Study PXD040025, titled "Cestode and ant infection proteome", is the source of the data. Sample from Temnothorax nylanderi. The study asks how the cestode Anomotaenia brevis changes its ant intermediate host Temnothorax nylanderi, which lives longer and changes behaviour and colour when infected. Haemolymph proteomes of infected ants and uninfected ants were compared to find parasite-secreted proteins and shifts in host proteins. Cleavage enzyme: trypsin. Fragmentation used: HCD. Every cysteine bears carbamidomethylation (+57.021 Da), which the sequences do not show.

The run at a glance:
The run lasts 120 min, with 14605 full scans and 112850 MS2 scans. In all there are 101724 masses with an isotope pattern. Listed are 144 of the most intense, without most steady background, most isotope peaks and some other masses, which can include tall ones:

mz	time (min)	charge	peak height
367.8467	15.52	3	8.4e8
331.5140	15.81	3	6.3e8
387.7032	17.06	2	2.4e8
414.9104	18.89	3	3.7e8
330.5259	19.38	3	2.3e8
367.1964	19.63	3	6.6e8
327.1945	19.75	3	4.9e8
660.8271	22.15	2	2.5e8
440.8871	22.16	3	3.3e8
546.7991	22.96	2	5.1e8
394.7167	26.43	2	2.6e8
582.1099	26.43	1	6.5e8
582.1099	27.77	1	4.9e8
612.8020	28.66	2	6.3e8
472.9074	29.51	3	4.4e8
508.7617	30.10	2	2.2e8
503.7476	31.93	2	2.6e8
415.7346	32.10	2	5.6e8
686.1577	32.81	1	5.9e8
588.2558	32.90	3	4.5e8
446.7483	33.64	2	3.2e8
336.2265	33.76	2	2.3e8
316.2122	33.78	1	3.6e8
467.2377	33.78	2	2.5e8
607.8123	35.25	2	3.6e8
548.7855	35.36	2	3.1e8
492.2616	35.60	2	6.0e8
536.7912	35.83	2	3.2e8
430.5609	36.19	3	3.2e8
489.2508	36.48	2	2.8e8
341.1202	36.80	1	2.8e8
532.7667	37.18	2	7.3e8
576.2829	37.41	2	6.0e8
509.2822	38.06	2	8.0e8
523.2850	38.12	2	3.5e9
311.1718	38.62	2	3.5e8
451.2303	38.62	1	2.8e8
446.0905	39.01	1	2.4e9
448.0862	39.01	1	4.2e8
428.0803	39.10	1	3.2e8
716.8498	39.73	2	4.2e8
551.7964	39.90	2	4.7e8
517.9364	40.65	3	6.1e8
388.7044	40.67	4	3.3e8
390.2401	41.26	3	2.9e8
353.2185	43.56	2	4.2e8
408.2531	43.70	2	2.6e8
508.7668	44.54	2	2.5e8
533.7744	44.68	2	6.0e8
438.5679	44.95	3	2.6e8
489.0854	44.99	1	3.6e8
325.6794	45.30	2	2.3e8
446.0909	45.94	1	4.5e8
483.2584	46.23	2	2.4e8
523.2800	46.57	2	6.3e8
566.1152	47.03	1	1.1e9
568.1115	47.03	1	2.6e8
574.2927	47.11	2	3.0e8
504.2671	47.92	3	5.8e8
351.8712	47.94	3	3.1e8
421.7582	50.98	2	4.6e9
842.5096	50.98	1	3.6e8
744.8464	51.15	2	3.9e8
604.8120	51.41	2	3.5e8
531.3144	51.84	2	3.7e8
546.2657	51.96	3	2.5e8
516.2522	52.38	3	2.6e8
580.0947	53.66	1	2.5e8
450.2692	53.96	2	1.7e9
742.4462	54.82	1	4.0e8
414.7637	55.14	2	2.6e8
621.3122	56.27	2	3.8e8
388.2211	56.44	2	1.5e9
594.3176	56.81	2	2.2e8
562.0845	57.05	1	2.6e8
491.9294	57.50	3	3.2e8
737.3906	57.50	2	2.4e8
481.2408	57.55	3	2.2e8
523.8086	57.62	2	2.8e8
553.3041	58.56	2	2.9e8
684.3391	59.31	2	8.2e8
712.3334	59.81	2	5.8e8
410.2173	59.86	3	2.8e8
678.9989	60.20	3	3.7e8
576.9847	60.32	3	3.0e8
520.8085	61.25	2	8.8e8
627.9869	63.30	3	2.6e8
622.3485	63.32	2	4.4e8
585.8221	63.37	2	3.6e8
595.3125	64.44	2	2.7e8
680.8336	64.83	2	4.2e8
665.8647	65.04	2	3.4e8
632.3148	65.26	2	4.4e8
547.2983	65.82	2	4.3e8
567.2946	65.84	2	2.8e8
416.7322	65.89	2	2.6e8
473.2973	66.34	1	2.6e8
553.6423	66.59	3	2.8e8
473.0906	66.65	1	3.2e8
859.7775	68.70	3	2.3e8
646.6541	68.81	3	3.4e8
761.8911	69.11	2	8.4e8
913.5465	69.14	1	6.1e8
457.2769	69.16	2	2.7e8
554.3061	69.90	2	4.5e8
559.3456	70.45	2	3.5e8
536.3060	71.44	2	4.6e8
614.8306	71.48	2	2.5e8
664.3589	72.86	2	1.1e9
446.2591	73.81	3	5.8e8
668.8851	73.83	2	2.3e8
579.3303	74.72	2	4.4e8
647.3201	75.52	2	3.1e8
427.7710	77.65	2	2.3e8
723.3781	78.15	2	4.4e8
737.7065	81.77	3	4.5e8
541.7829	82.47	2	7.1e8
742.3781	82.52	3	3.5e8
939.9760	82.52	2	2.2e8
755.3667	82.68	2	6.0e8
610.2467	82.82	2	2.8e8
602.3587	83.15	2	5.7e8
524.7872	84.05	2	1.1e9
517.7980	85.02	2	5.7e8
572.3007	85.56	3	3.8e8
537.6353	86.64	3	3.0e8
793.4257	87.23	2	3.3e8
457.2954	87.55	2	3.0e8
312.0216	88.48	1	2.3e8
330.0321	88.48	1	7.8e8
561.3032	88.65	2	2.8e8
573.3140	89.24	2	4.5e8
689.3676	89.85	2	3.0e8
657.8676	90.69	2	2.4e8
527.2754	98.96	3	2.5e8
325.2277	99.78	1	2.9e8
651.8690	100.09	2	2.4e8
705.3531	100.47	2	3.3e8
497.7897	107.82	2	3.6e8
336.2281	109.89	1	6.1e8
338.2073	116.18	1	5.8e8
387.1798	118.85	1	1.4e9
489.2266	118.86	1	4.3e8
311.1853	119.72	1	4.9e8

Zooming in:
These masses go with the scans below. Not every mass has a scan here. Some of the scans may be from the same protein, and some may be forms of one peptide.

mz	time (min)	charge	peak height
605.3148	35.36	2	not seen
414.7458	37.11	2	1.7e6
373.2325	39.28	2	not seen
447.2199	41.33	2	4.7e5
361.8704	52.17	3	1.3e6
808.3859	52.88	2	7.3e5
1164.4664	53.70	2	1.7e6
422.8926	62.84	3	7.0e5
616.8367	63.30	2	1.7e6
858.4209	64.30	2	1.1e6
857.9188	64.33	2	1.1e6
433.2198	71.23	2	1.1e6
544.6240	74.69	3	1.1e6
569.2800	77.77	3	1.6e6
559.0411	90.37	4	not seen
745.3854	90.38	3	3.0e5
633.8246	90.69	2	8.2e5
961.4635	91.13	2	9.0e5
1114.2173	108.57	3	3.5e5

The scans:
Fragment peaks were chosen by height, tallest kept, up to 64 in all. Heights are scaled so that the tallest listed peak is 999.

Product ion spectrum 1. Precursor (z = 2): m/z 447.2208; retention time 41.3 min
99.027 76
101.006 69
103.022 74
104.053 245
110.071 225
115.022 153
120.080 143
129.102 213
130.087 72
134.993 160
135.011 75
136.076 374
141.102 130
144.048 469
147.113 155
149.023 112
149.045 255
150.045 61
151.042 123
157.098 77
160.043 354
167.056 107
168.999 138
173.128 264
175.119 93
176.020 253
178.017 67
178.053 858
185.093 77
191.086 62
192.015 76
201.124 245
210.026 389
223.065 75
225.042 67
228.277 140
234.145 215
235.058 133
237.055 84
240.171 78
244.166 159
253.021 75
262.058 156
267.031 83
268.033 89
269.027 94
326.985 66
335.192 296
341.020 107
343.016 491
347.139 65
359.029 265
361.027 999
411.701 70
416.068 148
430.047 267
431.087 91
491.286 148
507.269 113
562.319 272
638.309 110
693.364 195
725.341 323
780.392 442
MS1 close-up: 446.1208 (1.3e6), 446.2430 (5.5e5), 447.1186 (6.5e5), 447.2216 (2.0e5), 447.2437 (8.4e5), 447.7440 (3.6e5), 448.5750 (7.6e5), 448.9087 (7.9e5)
Matched peaks: 175.119 y1, 507.269 y4, 638.309 y5, 725.341 y6, 411.701 y7 2+, 141.102 a2, 104.053 M immonium, 120.080 F immonium
First choice: APSMFANR (confidence 90%)
Source protein: Small ribosomal subunit protein eS1 (LOC112458254, A0A6J1Q5T3, Temnothorax curvispinosus)

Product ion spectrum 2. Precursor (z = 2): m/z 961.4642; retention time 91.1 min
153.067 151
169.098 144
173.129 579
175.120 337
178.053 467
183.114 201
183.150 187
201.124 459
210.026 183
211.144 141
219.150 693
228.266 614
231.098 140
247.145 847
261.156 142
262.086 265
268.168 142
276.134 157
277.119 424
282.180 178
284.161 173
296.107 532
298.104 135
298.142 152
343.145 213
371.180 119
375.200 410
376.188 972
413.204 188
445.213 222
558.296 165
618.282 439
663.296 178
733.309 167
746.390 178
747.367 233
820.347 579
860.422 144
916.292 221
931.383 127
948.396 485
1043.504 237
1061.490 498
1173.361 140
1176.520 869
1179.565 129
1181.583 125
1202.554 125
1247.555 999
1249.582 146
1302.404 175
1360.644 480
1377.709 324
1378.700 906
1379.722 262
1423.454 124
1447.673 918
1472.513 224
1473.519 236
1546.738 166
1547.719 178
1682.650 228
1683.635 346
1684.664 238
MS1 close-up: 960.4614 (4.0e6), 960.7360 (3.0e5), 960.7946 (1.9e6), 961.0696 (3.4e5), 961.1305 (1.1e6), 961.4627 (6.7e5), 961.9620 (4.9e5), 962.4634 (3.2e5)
Matched peaks: 175.120 y1, 375.200 y3, 618.282 y5, 733.309 y6, 820.347 y7, 948.396 y8, 1061.490 y9, 1176.520 y10, 1247.555 y11, 1360.644 y12, 1447.673 y13, 1546.738 y14, 247.145 b2, 376.188 b3, 1547.719 b14, 931.383 y8-NH3, 219.150 a2, 173.129 internal SL-CO, 183.114 internal SL-H2O, 201.124 internal SL, 277.119 internal FE
First choice: VFEVSLADLQSDQDAER (confidence 99%)
Source protein: Small ribosomal subunit protein eS1 (LOC112458254, A0A6J1Q5T3, Temnothorax curvispinosus)

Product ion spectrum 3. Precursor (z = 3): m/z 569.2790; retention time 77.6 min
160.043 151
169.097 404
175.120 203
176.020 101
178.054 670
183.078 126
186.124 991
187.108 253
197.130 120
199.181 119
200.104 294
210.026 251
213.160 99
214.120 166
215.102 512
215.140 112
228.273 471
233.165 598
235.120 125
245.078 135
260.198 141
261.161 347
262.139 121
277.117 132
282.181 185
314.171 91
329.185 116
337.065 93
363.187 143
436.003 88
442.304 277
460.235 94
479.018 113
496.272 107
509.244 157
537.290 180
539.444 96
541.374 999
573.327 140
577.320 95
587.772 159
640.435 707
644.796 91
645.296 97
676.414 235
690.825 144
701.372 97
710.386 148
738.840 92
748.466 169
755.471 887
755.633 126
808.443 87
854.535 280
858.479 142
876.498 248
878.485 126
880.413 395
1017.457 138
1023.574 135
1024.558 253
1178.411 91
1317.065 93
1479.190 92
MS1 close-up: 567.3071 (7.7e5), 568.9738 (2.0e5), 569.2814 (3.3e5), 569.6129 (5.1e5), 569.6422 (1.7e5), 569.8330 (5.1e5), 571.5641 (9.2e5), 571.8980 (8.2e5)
Matched peaks: 262.139 y2, 363.187 y3, 577.320 y5, 880.413 y8, 1017.457 y9, 509.244 y9 2+, 214.120 b2, 186.124 a2
First choice: NVLTNFHGMDLTTDK (confidence 75%); alternatively other (confidence 25%)
Source protein: Small ribosomal subunit protein eS1 (LOC112458254, A0A6J1Q5T3, Temnothorax curvispinosus), if the peptide is right

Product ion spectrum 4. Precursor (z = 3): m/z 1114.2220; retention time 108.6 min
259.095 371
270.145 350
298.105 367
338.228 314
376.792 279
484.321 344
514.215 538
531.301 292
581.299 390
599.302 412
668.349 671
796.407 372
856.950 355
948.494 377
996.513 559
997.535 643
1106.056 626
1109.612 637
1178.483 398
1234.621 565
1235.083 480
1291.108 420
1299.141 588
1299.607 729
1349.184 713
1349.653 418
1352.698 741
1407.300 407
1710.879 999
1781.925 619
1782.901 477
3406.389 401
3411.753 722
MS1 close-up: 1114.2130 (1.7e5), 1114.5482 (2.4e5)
Matched peaks: 668.349 y5, 796.407 y6, 996.513 y8, 1109.612 y9, 1352.698 y11, 1710.879 y15, 1781.925 y16, 1234.621 y22 2+, 1299.141 y23 2+, 270.145 b3-H2O, 514.215 b5-NH3, 259.095 internal EE
First choice: LSSENLVEEEGEEIAGSTIQDLSLQHNELR picked at isotope +1 (confidence 85%); alternatively other (confidence 15%)
Source protein: Platelet glycoprotein V (LOC112467774, A0A6J1RDK8, Temnothorax curvispinosus)

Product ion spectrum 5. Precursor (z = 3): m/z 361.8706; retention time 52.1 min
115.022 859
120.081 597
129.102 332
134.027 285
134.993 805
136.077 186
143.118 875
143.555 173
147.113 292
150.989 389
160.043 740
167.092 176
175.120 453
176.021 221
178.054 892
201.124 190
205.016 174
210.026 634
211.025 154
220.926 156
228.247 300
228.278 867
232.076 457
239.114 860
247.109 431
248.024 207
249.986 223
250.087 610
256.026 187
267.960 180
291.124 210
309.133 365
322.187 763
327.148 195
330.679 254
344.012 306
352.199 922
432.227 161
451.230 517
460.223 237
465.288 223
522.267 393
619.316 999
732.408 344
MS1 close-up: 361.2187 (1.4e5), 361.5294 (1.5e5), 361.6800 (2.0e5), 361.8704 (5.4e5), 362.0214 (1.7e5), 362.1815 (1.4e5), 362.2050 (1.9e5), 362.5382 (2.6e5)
Matched peaks: 175.120 y1, 322.187 y2, 451.230 y3, 522.267 y4, 619.316 y5, 732.408 y6, 352.199 b3, 465.288 b4, 120.081 F immonium
First choice: LTHLPAEFR (confidence 99%)
Source protein: Platelet glycoprotein V (LOC112467774, A0A6J1RDK8, Temnothorax curvispinosus)

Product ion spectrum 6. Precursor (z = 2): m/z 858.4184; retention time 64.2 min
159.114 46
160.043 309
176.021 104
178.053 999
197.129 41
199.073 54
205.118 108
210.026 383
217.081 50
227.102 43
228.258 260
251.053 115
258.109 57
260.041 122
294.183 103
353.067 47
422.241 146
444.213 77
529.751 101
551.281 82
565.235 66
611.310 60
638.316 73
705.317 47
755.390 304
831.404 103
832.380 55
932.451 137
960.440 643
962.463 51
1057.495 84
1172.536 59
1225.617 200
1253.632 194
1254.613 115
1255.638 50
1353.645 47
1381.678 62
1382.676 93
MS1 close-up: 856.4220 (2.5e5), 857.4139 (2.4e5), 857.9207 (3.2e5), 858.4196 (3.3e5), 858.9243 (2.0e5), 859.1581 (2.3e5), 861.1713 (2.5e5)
Matched peaks: 205.118 y2, 755.390 y7, 611.310 b5, 831.404 b7, 960.440 b8, 1057.495 b9, 1253.632 b11, 1381.678 b12, 444.213 y4-H2O, 932.451 a8, 1225.617 a11, 294.183 internal PPV, 422.241 internal PPVQ, 551.281 internal PPVQE, 638.316 internal PPVQES, 1382.676 b12 13C
First choice: IDRPEGYEPPVQESV picked at isotope +1 (confidence 99%)
Source protein: Small ribosomal subunit protein eS1 (LOC112458254, A0A6J1Q5T3, Temnothorax curvispinosus)

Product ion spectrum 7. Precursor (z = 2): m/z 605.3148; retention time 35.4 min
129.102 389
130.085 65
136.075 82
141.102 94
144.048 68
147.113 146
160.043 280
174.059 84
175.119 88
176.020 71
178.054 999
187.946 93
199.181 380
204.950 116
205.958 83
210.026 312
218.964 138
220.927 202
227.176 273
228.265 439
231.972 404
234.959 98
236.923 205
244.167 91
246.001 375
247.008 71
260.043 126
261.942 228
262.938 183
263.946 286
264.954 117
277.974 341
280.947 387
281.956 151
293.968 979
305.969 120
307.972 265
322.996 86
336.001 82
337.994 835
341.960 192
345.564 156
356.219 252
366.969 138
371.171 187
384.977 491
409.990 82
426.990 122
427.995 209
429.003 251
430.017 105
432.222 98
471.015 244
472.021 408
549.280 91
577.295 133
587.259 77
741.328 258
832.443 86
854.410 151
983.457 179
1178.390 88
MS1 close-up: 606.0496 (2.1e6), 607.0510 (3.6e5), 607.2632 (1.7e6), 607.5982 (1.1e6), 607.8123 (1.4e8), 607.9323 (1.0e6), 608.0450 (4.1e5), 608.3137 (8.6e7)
Matched peaks: 147.113 y1, 432.222 y5, 741.328 y8, 371.171 y8 2+, 854.410 y9, 983.457 y10, 227.176 b2, 356.219 b3, 129.102 y1-H2O, 130.085 y1-NH3, 199.181 a2
First choice: LLELHGDGGGNK (confidence 80%); alternatively other (confidence 20%)
Source protein: Small ribosomal subunit protein eS1 (LOC112458254, A0A6J1Q5T3, Temnothorax curvispinosus), if the peptide is right

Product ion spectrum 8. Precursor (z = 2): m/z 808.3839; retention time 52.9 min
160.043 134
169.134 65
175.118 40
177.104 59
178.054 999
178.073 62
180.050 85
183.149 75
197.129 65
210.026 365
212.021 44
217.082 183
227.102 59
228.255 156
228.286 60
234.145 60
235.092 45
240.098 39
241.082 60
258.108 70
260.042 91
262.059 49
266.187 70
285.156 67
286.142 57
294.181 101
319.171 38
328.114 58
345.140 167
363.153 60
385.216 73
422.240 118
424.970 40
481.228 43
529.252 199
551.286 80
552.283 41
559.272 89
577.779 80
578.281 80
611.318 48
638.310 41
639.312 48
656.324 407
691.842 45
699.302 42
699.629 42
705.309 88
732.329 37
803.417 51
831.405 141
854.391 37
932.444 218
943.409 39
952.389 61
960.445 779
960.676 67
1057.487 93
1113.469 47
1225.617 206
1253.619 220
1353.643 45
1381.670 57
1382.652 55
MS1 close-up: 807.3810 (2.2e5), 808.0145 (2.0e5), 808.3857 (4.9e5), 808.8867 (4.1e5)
Matched peaks: 235.092 y2, 363.153 y3, 559.272 y5, 656.324 y6, 385.216 b3, 611.318 b5, 831.405 b7, 960.445 b8, 1057.487 b9, 529.252 b9 2+, 577.779 b10 2+, 1253.619 b11, 1381.670 b12, 217.082 y2-H2O, 345.140 y3-H2O, 638.310 y6-H2O, 943.409 b8-NH3, 932.444 a8, 1225.617 a11, 294.181 internal PPV, 422.240 internal PPVQ, 551.286 internal PPVQE, 578.281 b10 2+ 13C
First choice: IDRPEGYEPPVQES (confidence 99%)
Source protein: Small ribosomal subunit protein eS1 (LOC112458254, A0A6J1Q5T3, Temnothorax curvispinosus)

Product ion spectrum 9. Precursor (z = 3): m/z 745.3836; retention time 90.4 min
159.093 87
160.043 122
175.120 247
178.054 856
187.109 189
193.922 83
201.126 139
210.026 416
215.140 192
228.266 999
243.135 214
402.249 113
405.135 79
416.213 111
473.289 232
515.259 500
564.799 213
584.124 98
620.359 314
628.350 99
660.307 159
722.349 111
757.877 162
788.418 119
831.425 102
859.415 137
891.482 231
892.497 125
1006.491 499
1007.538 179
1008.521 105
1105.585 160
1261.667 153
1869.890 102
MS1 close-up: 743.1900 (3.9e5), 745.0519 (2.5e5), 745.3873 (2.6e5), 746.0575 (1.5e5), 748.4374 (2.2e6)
Matched peaks: 175.120 y1, 402.249 y4, 473.289 y5, 620.359 y6, 891.482 y9, 1006.491 y10, 1105.585 y11, 1261.667 y13, 243.135 b2, 722.349 b6, 859.415 b7, 515.259 b9 2+, 564.799 b10 2+, 757.877 b14 2+, 215.140 a2
First choice: LELNHDHLGVVDGDVFAGLGR picked at isotope +1 (confidence 99%)
Source protein: Platelet glycoprotein V (LOC112467774, A0A6J1RDK8, Temnothorax curvispinosus)

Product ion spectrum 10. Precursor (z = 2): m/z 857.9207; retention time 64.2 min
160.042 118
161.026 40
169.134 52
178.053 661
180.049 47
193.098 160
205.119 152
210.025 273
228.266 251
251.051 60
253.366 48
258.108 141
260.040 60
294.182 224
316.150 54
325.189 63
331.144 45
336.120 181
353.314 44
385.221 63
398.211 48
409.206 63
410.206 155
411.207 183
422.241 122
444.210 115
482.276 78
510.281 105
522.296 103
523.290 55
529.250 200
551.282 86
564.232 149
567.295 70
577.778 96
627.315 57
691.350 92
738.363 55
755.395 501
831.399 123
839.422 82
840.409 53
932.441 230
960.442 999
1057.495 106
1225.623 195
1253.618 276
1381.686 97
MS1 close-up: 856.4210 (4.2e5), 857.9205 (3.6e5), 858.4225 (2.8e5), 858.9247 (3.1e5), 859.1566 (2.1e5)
Against scan 8, this peptide measures about 99.07 Da heavier. Shared peaks include scan 8's b3, b7, b8, b9, b9 2+, b10 2+, b11 and b12. Moved by the same mass: scan 8's y6 to 755.395 (y7 here).
Matched peaks: 205.119 y2, 755.395 y7, 385.221 b3, 482.276 b4, 831.399 b7, 960.442 b8, 1057.495 b9, 529.250 b9 2+, 577.778 b10 2+, 1253.618 b11, 627.315 b11 2+, 1381.686 b12, 691.350 b12 2+, 316.150 y3-H2O, 444.210 y4-H2O, 738.363 y7-NH3, 1225.623 a11, 258.108 internal QE, 294.182 internal PPV, 325.189 internal PVQ, 422.241 internal PPVQ, 551.282 internal PPVQE
First choice: IDRPEGYEPPVQESV (confidence 99%)
Source protein: Small ribosomal subunit protein eS1 (LOC112458254, A0A6J1Q5T3, Temnothorax curvispinosus)

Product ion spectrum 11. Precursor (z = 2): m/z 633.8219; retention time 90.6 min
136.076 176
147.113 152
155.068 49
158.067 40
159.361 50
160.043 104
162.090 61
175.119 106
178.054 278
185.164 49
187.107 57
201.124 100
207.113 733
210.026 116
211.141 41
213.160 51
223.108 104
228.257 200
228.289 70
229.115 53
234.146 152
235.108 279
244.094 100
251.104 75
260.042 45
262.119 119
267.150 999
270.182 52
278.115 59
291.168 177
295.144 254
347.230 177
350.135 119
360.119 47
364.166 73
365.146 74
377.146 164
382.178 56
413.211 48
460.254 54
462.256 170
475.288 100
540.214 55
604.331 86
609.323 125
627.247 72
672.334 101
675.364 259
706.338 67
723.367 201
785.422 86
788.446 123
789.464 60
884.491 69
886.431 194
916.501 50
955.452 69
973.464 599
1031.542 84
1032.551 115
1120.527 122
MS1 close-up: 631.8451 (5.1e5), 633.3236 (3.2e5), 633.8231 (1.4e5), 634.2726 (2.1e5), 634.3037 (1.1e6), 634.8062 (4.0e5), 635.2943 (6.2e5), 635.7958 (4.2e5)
Matched peaks: 147.113 y1, 291.168 y3, 475.288 y5, 604.331 y6, 675.364 y7, 788.446 y8, 916.501 y9, 1031.542 y10, 235.108 b2, 350.135 b3, 187.107 y2-NH3, 207.113 a2, 1032.551 y10 13C
First choice: SFDQLAEALSGK picked at isotope +1 (confidence 99%)
Source protein: Platelet glycoprotein V (LOC112467774, A0A6J1RDK8, Temnothorax curvispinosus)

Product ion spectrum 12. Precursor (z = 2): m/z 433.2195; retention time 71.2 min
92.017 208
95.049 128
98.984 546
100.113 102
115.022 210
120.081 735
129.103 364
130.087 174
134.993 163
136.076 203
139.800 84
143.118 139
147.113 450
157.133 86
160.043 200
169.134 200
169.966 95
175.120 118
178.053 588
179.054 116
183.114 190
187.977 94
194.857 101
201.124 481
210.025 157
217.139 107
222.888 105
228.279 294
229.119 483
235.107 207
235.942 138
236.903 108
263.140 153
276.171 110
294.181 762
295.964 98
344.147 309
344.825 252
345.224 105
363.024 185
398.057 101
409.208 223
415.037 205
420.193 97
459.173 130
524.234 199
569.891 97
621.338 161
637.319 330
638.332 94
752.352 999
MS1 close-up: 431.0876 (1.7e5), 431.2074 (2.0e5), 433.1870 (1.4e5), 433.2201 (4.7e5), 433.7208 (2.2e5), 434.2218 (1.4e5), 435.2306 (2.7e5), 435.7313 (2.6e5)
Matched peaks: 147.113 y1, 294.181 y2, 409.208 y3, 524.234 y4, 637.319 y5, 752.352 y6, 229.119 b2, 129.103 y1-H2O, 130.087 y1-NH3, 276.171 y2-H2O, 201.124 a2, 344.147 internal DLD, 459.173 internal DLDD, 120.081 F immonium
First choice: IDLDDFK (confidence 98%)
Source protein: Platelet glycoprotein V (LOC112467774, A0A6J1RDK8, Temnothorax curvispinosus)

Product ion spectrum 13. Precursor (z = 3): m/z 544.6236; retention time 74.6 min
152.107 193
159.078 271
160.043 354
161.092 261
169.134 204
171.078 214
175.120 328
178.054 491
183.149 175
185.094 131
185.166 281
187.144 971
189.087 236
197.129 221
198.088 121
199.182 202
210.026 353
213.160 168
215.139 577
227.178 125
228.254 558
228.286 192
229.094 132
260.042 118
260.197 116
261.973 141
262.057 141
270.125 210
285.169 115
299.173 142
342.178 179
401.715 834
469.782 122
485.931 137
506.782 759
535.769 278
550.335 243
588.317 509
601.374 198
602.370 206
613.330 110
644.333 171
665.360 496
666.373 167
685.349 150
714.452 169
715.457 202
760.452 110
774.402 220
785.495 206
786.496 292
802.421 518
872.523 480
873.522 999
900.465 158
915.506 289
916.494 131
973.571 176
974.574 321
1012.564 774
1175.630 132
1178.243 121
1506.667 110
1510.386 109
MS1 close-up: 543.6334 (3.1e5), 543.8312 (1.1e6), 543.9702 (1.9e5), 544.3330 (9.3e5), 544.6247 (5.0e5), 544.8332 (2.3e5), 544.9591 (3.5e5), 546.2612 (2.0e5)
Matched peaks: 175.120 y1, 550.335 y4, 665.360 y5, 802.421 y6, 401.715 y6 2+, 915.506 y7, 1012.564 y8, 506.782 y8 2+, 1175.630 y9, 588.317 y9 2+, 159.078 b2, 299.173 internal QGI
First choice: ASQGIYPLHDVYIR (confidence 99%)
Source protein: Small ribosomal subunit protein eS1 (LOC112458254, A0A6J1Q5T3, Temnothorax curvispinosus)

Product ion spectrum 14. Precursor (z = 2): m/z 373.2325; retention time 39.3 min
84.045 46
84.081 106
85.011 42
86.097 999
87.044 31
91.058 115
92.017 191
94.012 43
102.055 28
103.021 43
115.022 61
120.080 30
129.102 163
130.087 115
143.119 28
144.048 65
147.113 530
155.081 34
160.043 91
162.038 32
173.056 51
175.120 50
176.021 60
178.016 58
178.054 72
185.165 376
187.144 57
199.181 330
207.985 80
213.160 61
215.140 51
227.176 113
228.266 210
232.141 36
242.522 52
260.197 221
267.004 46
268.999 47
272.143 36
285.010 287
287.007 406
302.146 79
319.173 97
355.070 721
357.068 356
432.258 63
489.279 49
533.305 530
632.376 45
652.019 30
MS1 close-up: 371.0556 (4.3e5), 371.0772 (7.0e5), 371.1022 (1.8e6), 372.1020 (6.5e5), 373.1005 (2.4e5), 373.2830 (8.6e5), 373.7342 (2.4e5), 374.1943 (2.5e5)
Matched peaks: 175.120 y1, 232.141 y2, 319.173 y3, 432.258 y4, 533.305 y5, 632.376 y6, 213.160 b2, 302.146 y3-NH3, 185.165 a2, 86.097 L/I immonium
First choice: LVTLSGR (confidence 99%)
Source protein: Platelet glycoprotein V (LOC112467774, A0A6J1RDK8, Temnothorax curvispinosus)

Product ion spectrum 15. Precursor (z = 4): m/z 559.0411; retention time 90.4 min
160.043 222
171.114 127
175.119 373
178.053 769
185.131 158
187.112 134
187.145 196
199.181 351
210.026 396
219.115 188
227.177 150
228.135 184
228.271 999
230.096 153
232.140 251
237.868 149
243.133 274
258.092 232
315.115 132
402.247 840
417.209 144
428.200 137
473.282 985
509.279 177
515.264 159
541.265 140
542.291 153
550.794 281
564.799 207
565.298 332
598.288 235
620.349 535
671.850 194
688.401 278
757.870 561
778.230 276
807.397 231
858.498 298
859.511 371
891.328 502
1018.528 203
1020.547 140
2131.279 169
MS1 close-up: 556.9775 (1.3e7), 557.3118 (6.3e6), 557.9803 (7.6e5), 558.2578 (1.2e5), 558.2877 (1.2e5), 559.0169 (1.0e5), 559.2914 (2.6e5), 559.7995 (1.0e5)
Matched peaks: 175.119 y1, 232.140 y2, 402.247 y4, 473.282 y5, 620.349 y6, 243.133 b2, 515.264 b9 2+, 564.799 b10 2+, 671.850 b12 2+, 757.870 b14 2+, 807.397 b15 2+, 228.135 internal GLG
First choice: LELNHDHLGVVDGDVFAGLGR (confidence 99%)
Source protein: Platelet glycoprotein V (LOC112467774, A0A6J1RDK8, Temnothorax curvispinosus)

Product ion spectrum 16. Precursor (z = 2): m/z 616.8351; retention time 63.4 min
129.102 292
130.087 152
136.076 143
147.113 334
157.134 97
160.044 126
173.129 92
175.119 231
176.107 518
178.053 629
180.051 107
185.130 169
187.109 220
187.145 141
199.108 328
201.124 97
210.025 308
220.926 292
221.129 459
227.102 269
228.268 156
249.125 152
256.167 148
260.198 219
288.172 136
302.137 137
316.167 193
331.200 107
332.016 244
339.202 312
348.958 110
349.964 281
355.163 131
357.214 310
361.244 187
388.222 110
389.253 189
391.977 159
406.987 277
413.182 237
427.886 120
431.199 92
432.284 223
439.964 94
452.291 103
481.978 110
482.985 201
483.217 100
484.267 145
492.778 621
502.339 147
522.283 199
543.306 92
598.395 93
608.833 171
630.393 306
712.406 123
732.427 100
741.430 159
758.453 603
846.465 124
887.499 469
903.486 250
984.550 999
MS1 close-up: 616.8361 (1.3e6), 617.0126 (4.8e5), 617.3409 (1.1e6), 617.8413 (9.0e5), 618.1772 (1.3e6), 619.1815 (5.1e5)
Matched peaks: 175.119 y1, 389.253 y3, 502.339 y4, 630.393 y5, 758.453 y6, 887.499 y7, 984.550 y8, 492.778 y8 2+, 543.306 y9 2+, 249.125 b2, 741.430 y6-NH3, 484.267 y8-NH3 2+, 221.129 a2, 355.163 internal PEQ
First choice: FTPEQQITLR (confidence 99%)
Source protein: Platelet glycoprotein V (LOC112467774, A0A6J1RDK8, Temnothorax curvispinosus)
Looks chimeric with: RAFFPLNGPSK, charge 2, m/z 617.34; its peaks: 147.113 y1, 331.200 y3, 388.222 y4, 522.283 b4, 712.406 y7, 732.427 b6, 846.465 b7, 903.486 b8

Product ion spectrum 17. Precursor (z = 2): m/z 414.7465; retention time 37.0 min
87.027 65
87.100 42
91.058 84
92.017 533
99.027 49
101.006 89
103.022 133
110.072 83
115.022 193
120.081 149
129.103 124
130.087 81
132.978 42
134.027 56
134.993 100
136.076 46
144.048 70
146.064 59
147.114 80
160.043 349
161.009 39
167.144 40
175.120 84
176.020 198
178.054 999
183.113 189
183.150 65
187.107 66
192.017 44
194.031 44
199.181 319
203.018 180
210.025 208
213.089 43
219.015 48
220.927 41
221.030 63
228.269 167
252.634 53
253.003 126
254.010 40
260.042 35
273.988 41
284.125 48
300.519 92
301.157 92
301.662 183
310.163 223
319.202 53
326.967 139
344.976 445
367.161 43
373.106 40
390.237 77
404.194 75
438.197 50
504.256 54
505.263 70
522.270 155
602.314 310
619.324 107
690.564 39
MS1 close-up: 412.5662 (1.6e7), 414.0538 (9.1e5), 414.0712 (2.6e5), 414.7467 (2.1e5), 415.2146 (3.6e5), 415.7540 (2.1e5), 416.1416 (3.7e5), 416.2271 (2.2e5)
Matched peaks: 147.114 y1, 319.202 y3, 390.237 y4, 505.263 y5, 602.314 y6, 301.662 y6 2+, 129.103 y1-H2O, 130.087 y1-NH3, 187.107 y4-NH3 2+, 199.181 a2
First choice: LLPDATAK (confidence 98%)
Source protein: Small ribosomal subunit protein eS1 (LOC112458254, A0A6J1Q5T3, Temnothorax curvispinosus)

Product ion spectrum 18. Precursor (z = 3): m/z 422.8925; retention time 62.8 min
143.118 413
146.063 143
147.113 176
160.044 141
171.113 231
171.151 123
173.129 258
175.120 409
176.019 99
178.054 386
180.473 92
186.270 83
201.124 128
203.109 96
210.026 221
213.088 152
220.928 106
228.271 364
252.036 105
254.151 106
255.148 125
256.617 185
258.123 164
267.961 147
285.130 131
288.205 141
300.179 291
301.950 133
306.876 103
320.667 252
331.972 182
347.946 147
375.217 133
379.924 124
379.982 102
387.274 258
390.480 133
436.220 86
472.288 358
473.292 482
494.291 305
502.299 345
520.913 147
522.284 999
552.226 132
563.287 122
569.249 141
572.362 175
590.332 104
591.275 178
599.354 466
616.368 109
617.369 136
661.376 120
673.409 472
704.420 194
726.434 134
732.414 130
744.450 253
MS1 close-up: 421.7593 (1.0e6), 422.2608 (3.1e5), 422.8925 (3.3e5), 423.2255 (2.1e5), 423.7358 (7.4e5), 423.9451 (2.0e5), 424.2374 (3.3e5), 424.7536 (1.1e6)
Matched peaks: 175.120 y1, 288.205 y2, 387.274 y3, 502.299 y4, 599.354 y5, 300.179 y5 2+, 256.617 b4 2+, 569.249 b5, 285.130 b5 2+, 494.291 y9-H2O 2+, 254.151 internal GVP
First choice: CTIHGVPDVLR (confidence 99%)
Source protein: Platelet glycoprotein V (LOC112467774, A0A6J1RDK8, Temnothorax curvispinosus)

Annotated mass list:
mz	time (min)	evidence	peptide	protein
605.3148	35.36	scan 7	LLELHGDGGGNK (uncertain)	Small ribosomal subunit protein eS1 (A0A6J1Q5T3), if the peptide is right
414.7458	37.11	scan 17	LLPDATAK	Small ribosomal subunit protein eS1 (A0A6J1Q5T3)
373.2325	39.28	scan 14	LVTLSGR	Platelet glycoprotein V (A0A6J1RDK8)
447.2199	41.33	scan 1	APSMFANR	Small ribosomal subunit protein eS1 (A0A6J1Q5T3)
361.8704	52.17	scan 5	LTHLPAEFR	Platelet glycoprotein V (A0A6J1RDK8)
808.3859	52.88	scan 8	IDRPEGYEPPVQES	Small ribosomal subunit protein eS1 (A0A6J1Q5T3)
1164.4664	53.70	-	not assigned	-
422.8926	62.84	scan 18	CTIHGVPDVLR	Platelet glycoprotein V (A0A6J1RDK8)
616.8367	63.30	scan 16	FTPEQQITLR	Platelet glycoprotein V (A0A6J1RDK8)
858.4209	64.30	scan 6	IDRPEGYEPPVQESV picked at isotope +1	Small ribosomal subunit protein eS1 (A0A6J1Q5T3)
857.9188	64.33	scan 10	IDRPEGYEPPVQESV	Small ribosomal subunit protein eS1 (A0A6J1Q5T3)
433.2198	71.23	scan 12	IDLDDFK	Platelet glycoprotein V (A0A6J1RDK8)
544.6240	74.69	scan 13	ASQGIYPLHDVYIR	Small ribosomal subunit protein eS1 (A0A6J1Q5T3)
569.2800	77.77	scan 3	NVLTNFHGMDLTTDK (uncertain)	Small ribosomal subunit protein eS1 (A0A6J1Q5T3), if the peptide is right
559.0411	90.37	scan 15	LELNHDHLGVVDGDVFAGLGR	Platelet glycoprotein V (A0A6J1RDK8)
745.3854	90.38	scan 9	LELNHDHLGVVDGDVFAGLGR picked at isotope +1	Platelet glycoprotein V (A0A6J1RDK8)
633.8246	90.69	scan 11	SFDQLAEALSGK picked at isotope +1	Platelet glycoprotein V (A0A6J1RDK8)
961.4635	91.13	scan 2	VFEVSLADLQSDQDAER	Small ribosomal subunit protein eS1 (A0A6J1Q5T3)
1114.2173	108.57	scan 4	LSSENLVEEEGEEIAGSTIQDLSLQHNELR picked at isotope +1	Platelet glycoprotein V (A0A6J1RDK8)

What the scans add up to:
- Scans 1, 2, 6, 8, 10, 13 and 17: 6 peptides of Small ribosomal subunit protein eS1 (LOC112458254, A0A6J1Q5T3, Temnothorax curvispinosus). These scans cover residues 35-42, 66-82, 191-198, 203-216 and 253-267 of its 267 residues. Scans 3 and 7 may belong here too.
- Scans 4, 5, 9, 11, 12, 14, 15, 16 and 18: 8 peptides of Platelet glycoprotein V (LOC112467774, A0A6J1RDK8, Temnothorax curvispinosus). These scans cover residues 86-107, 131-151, 189-195, 279-287, 413-442, 514-520 and 551-561 of its 643 residues.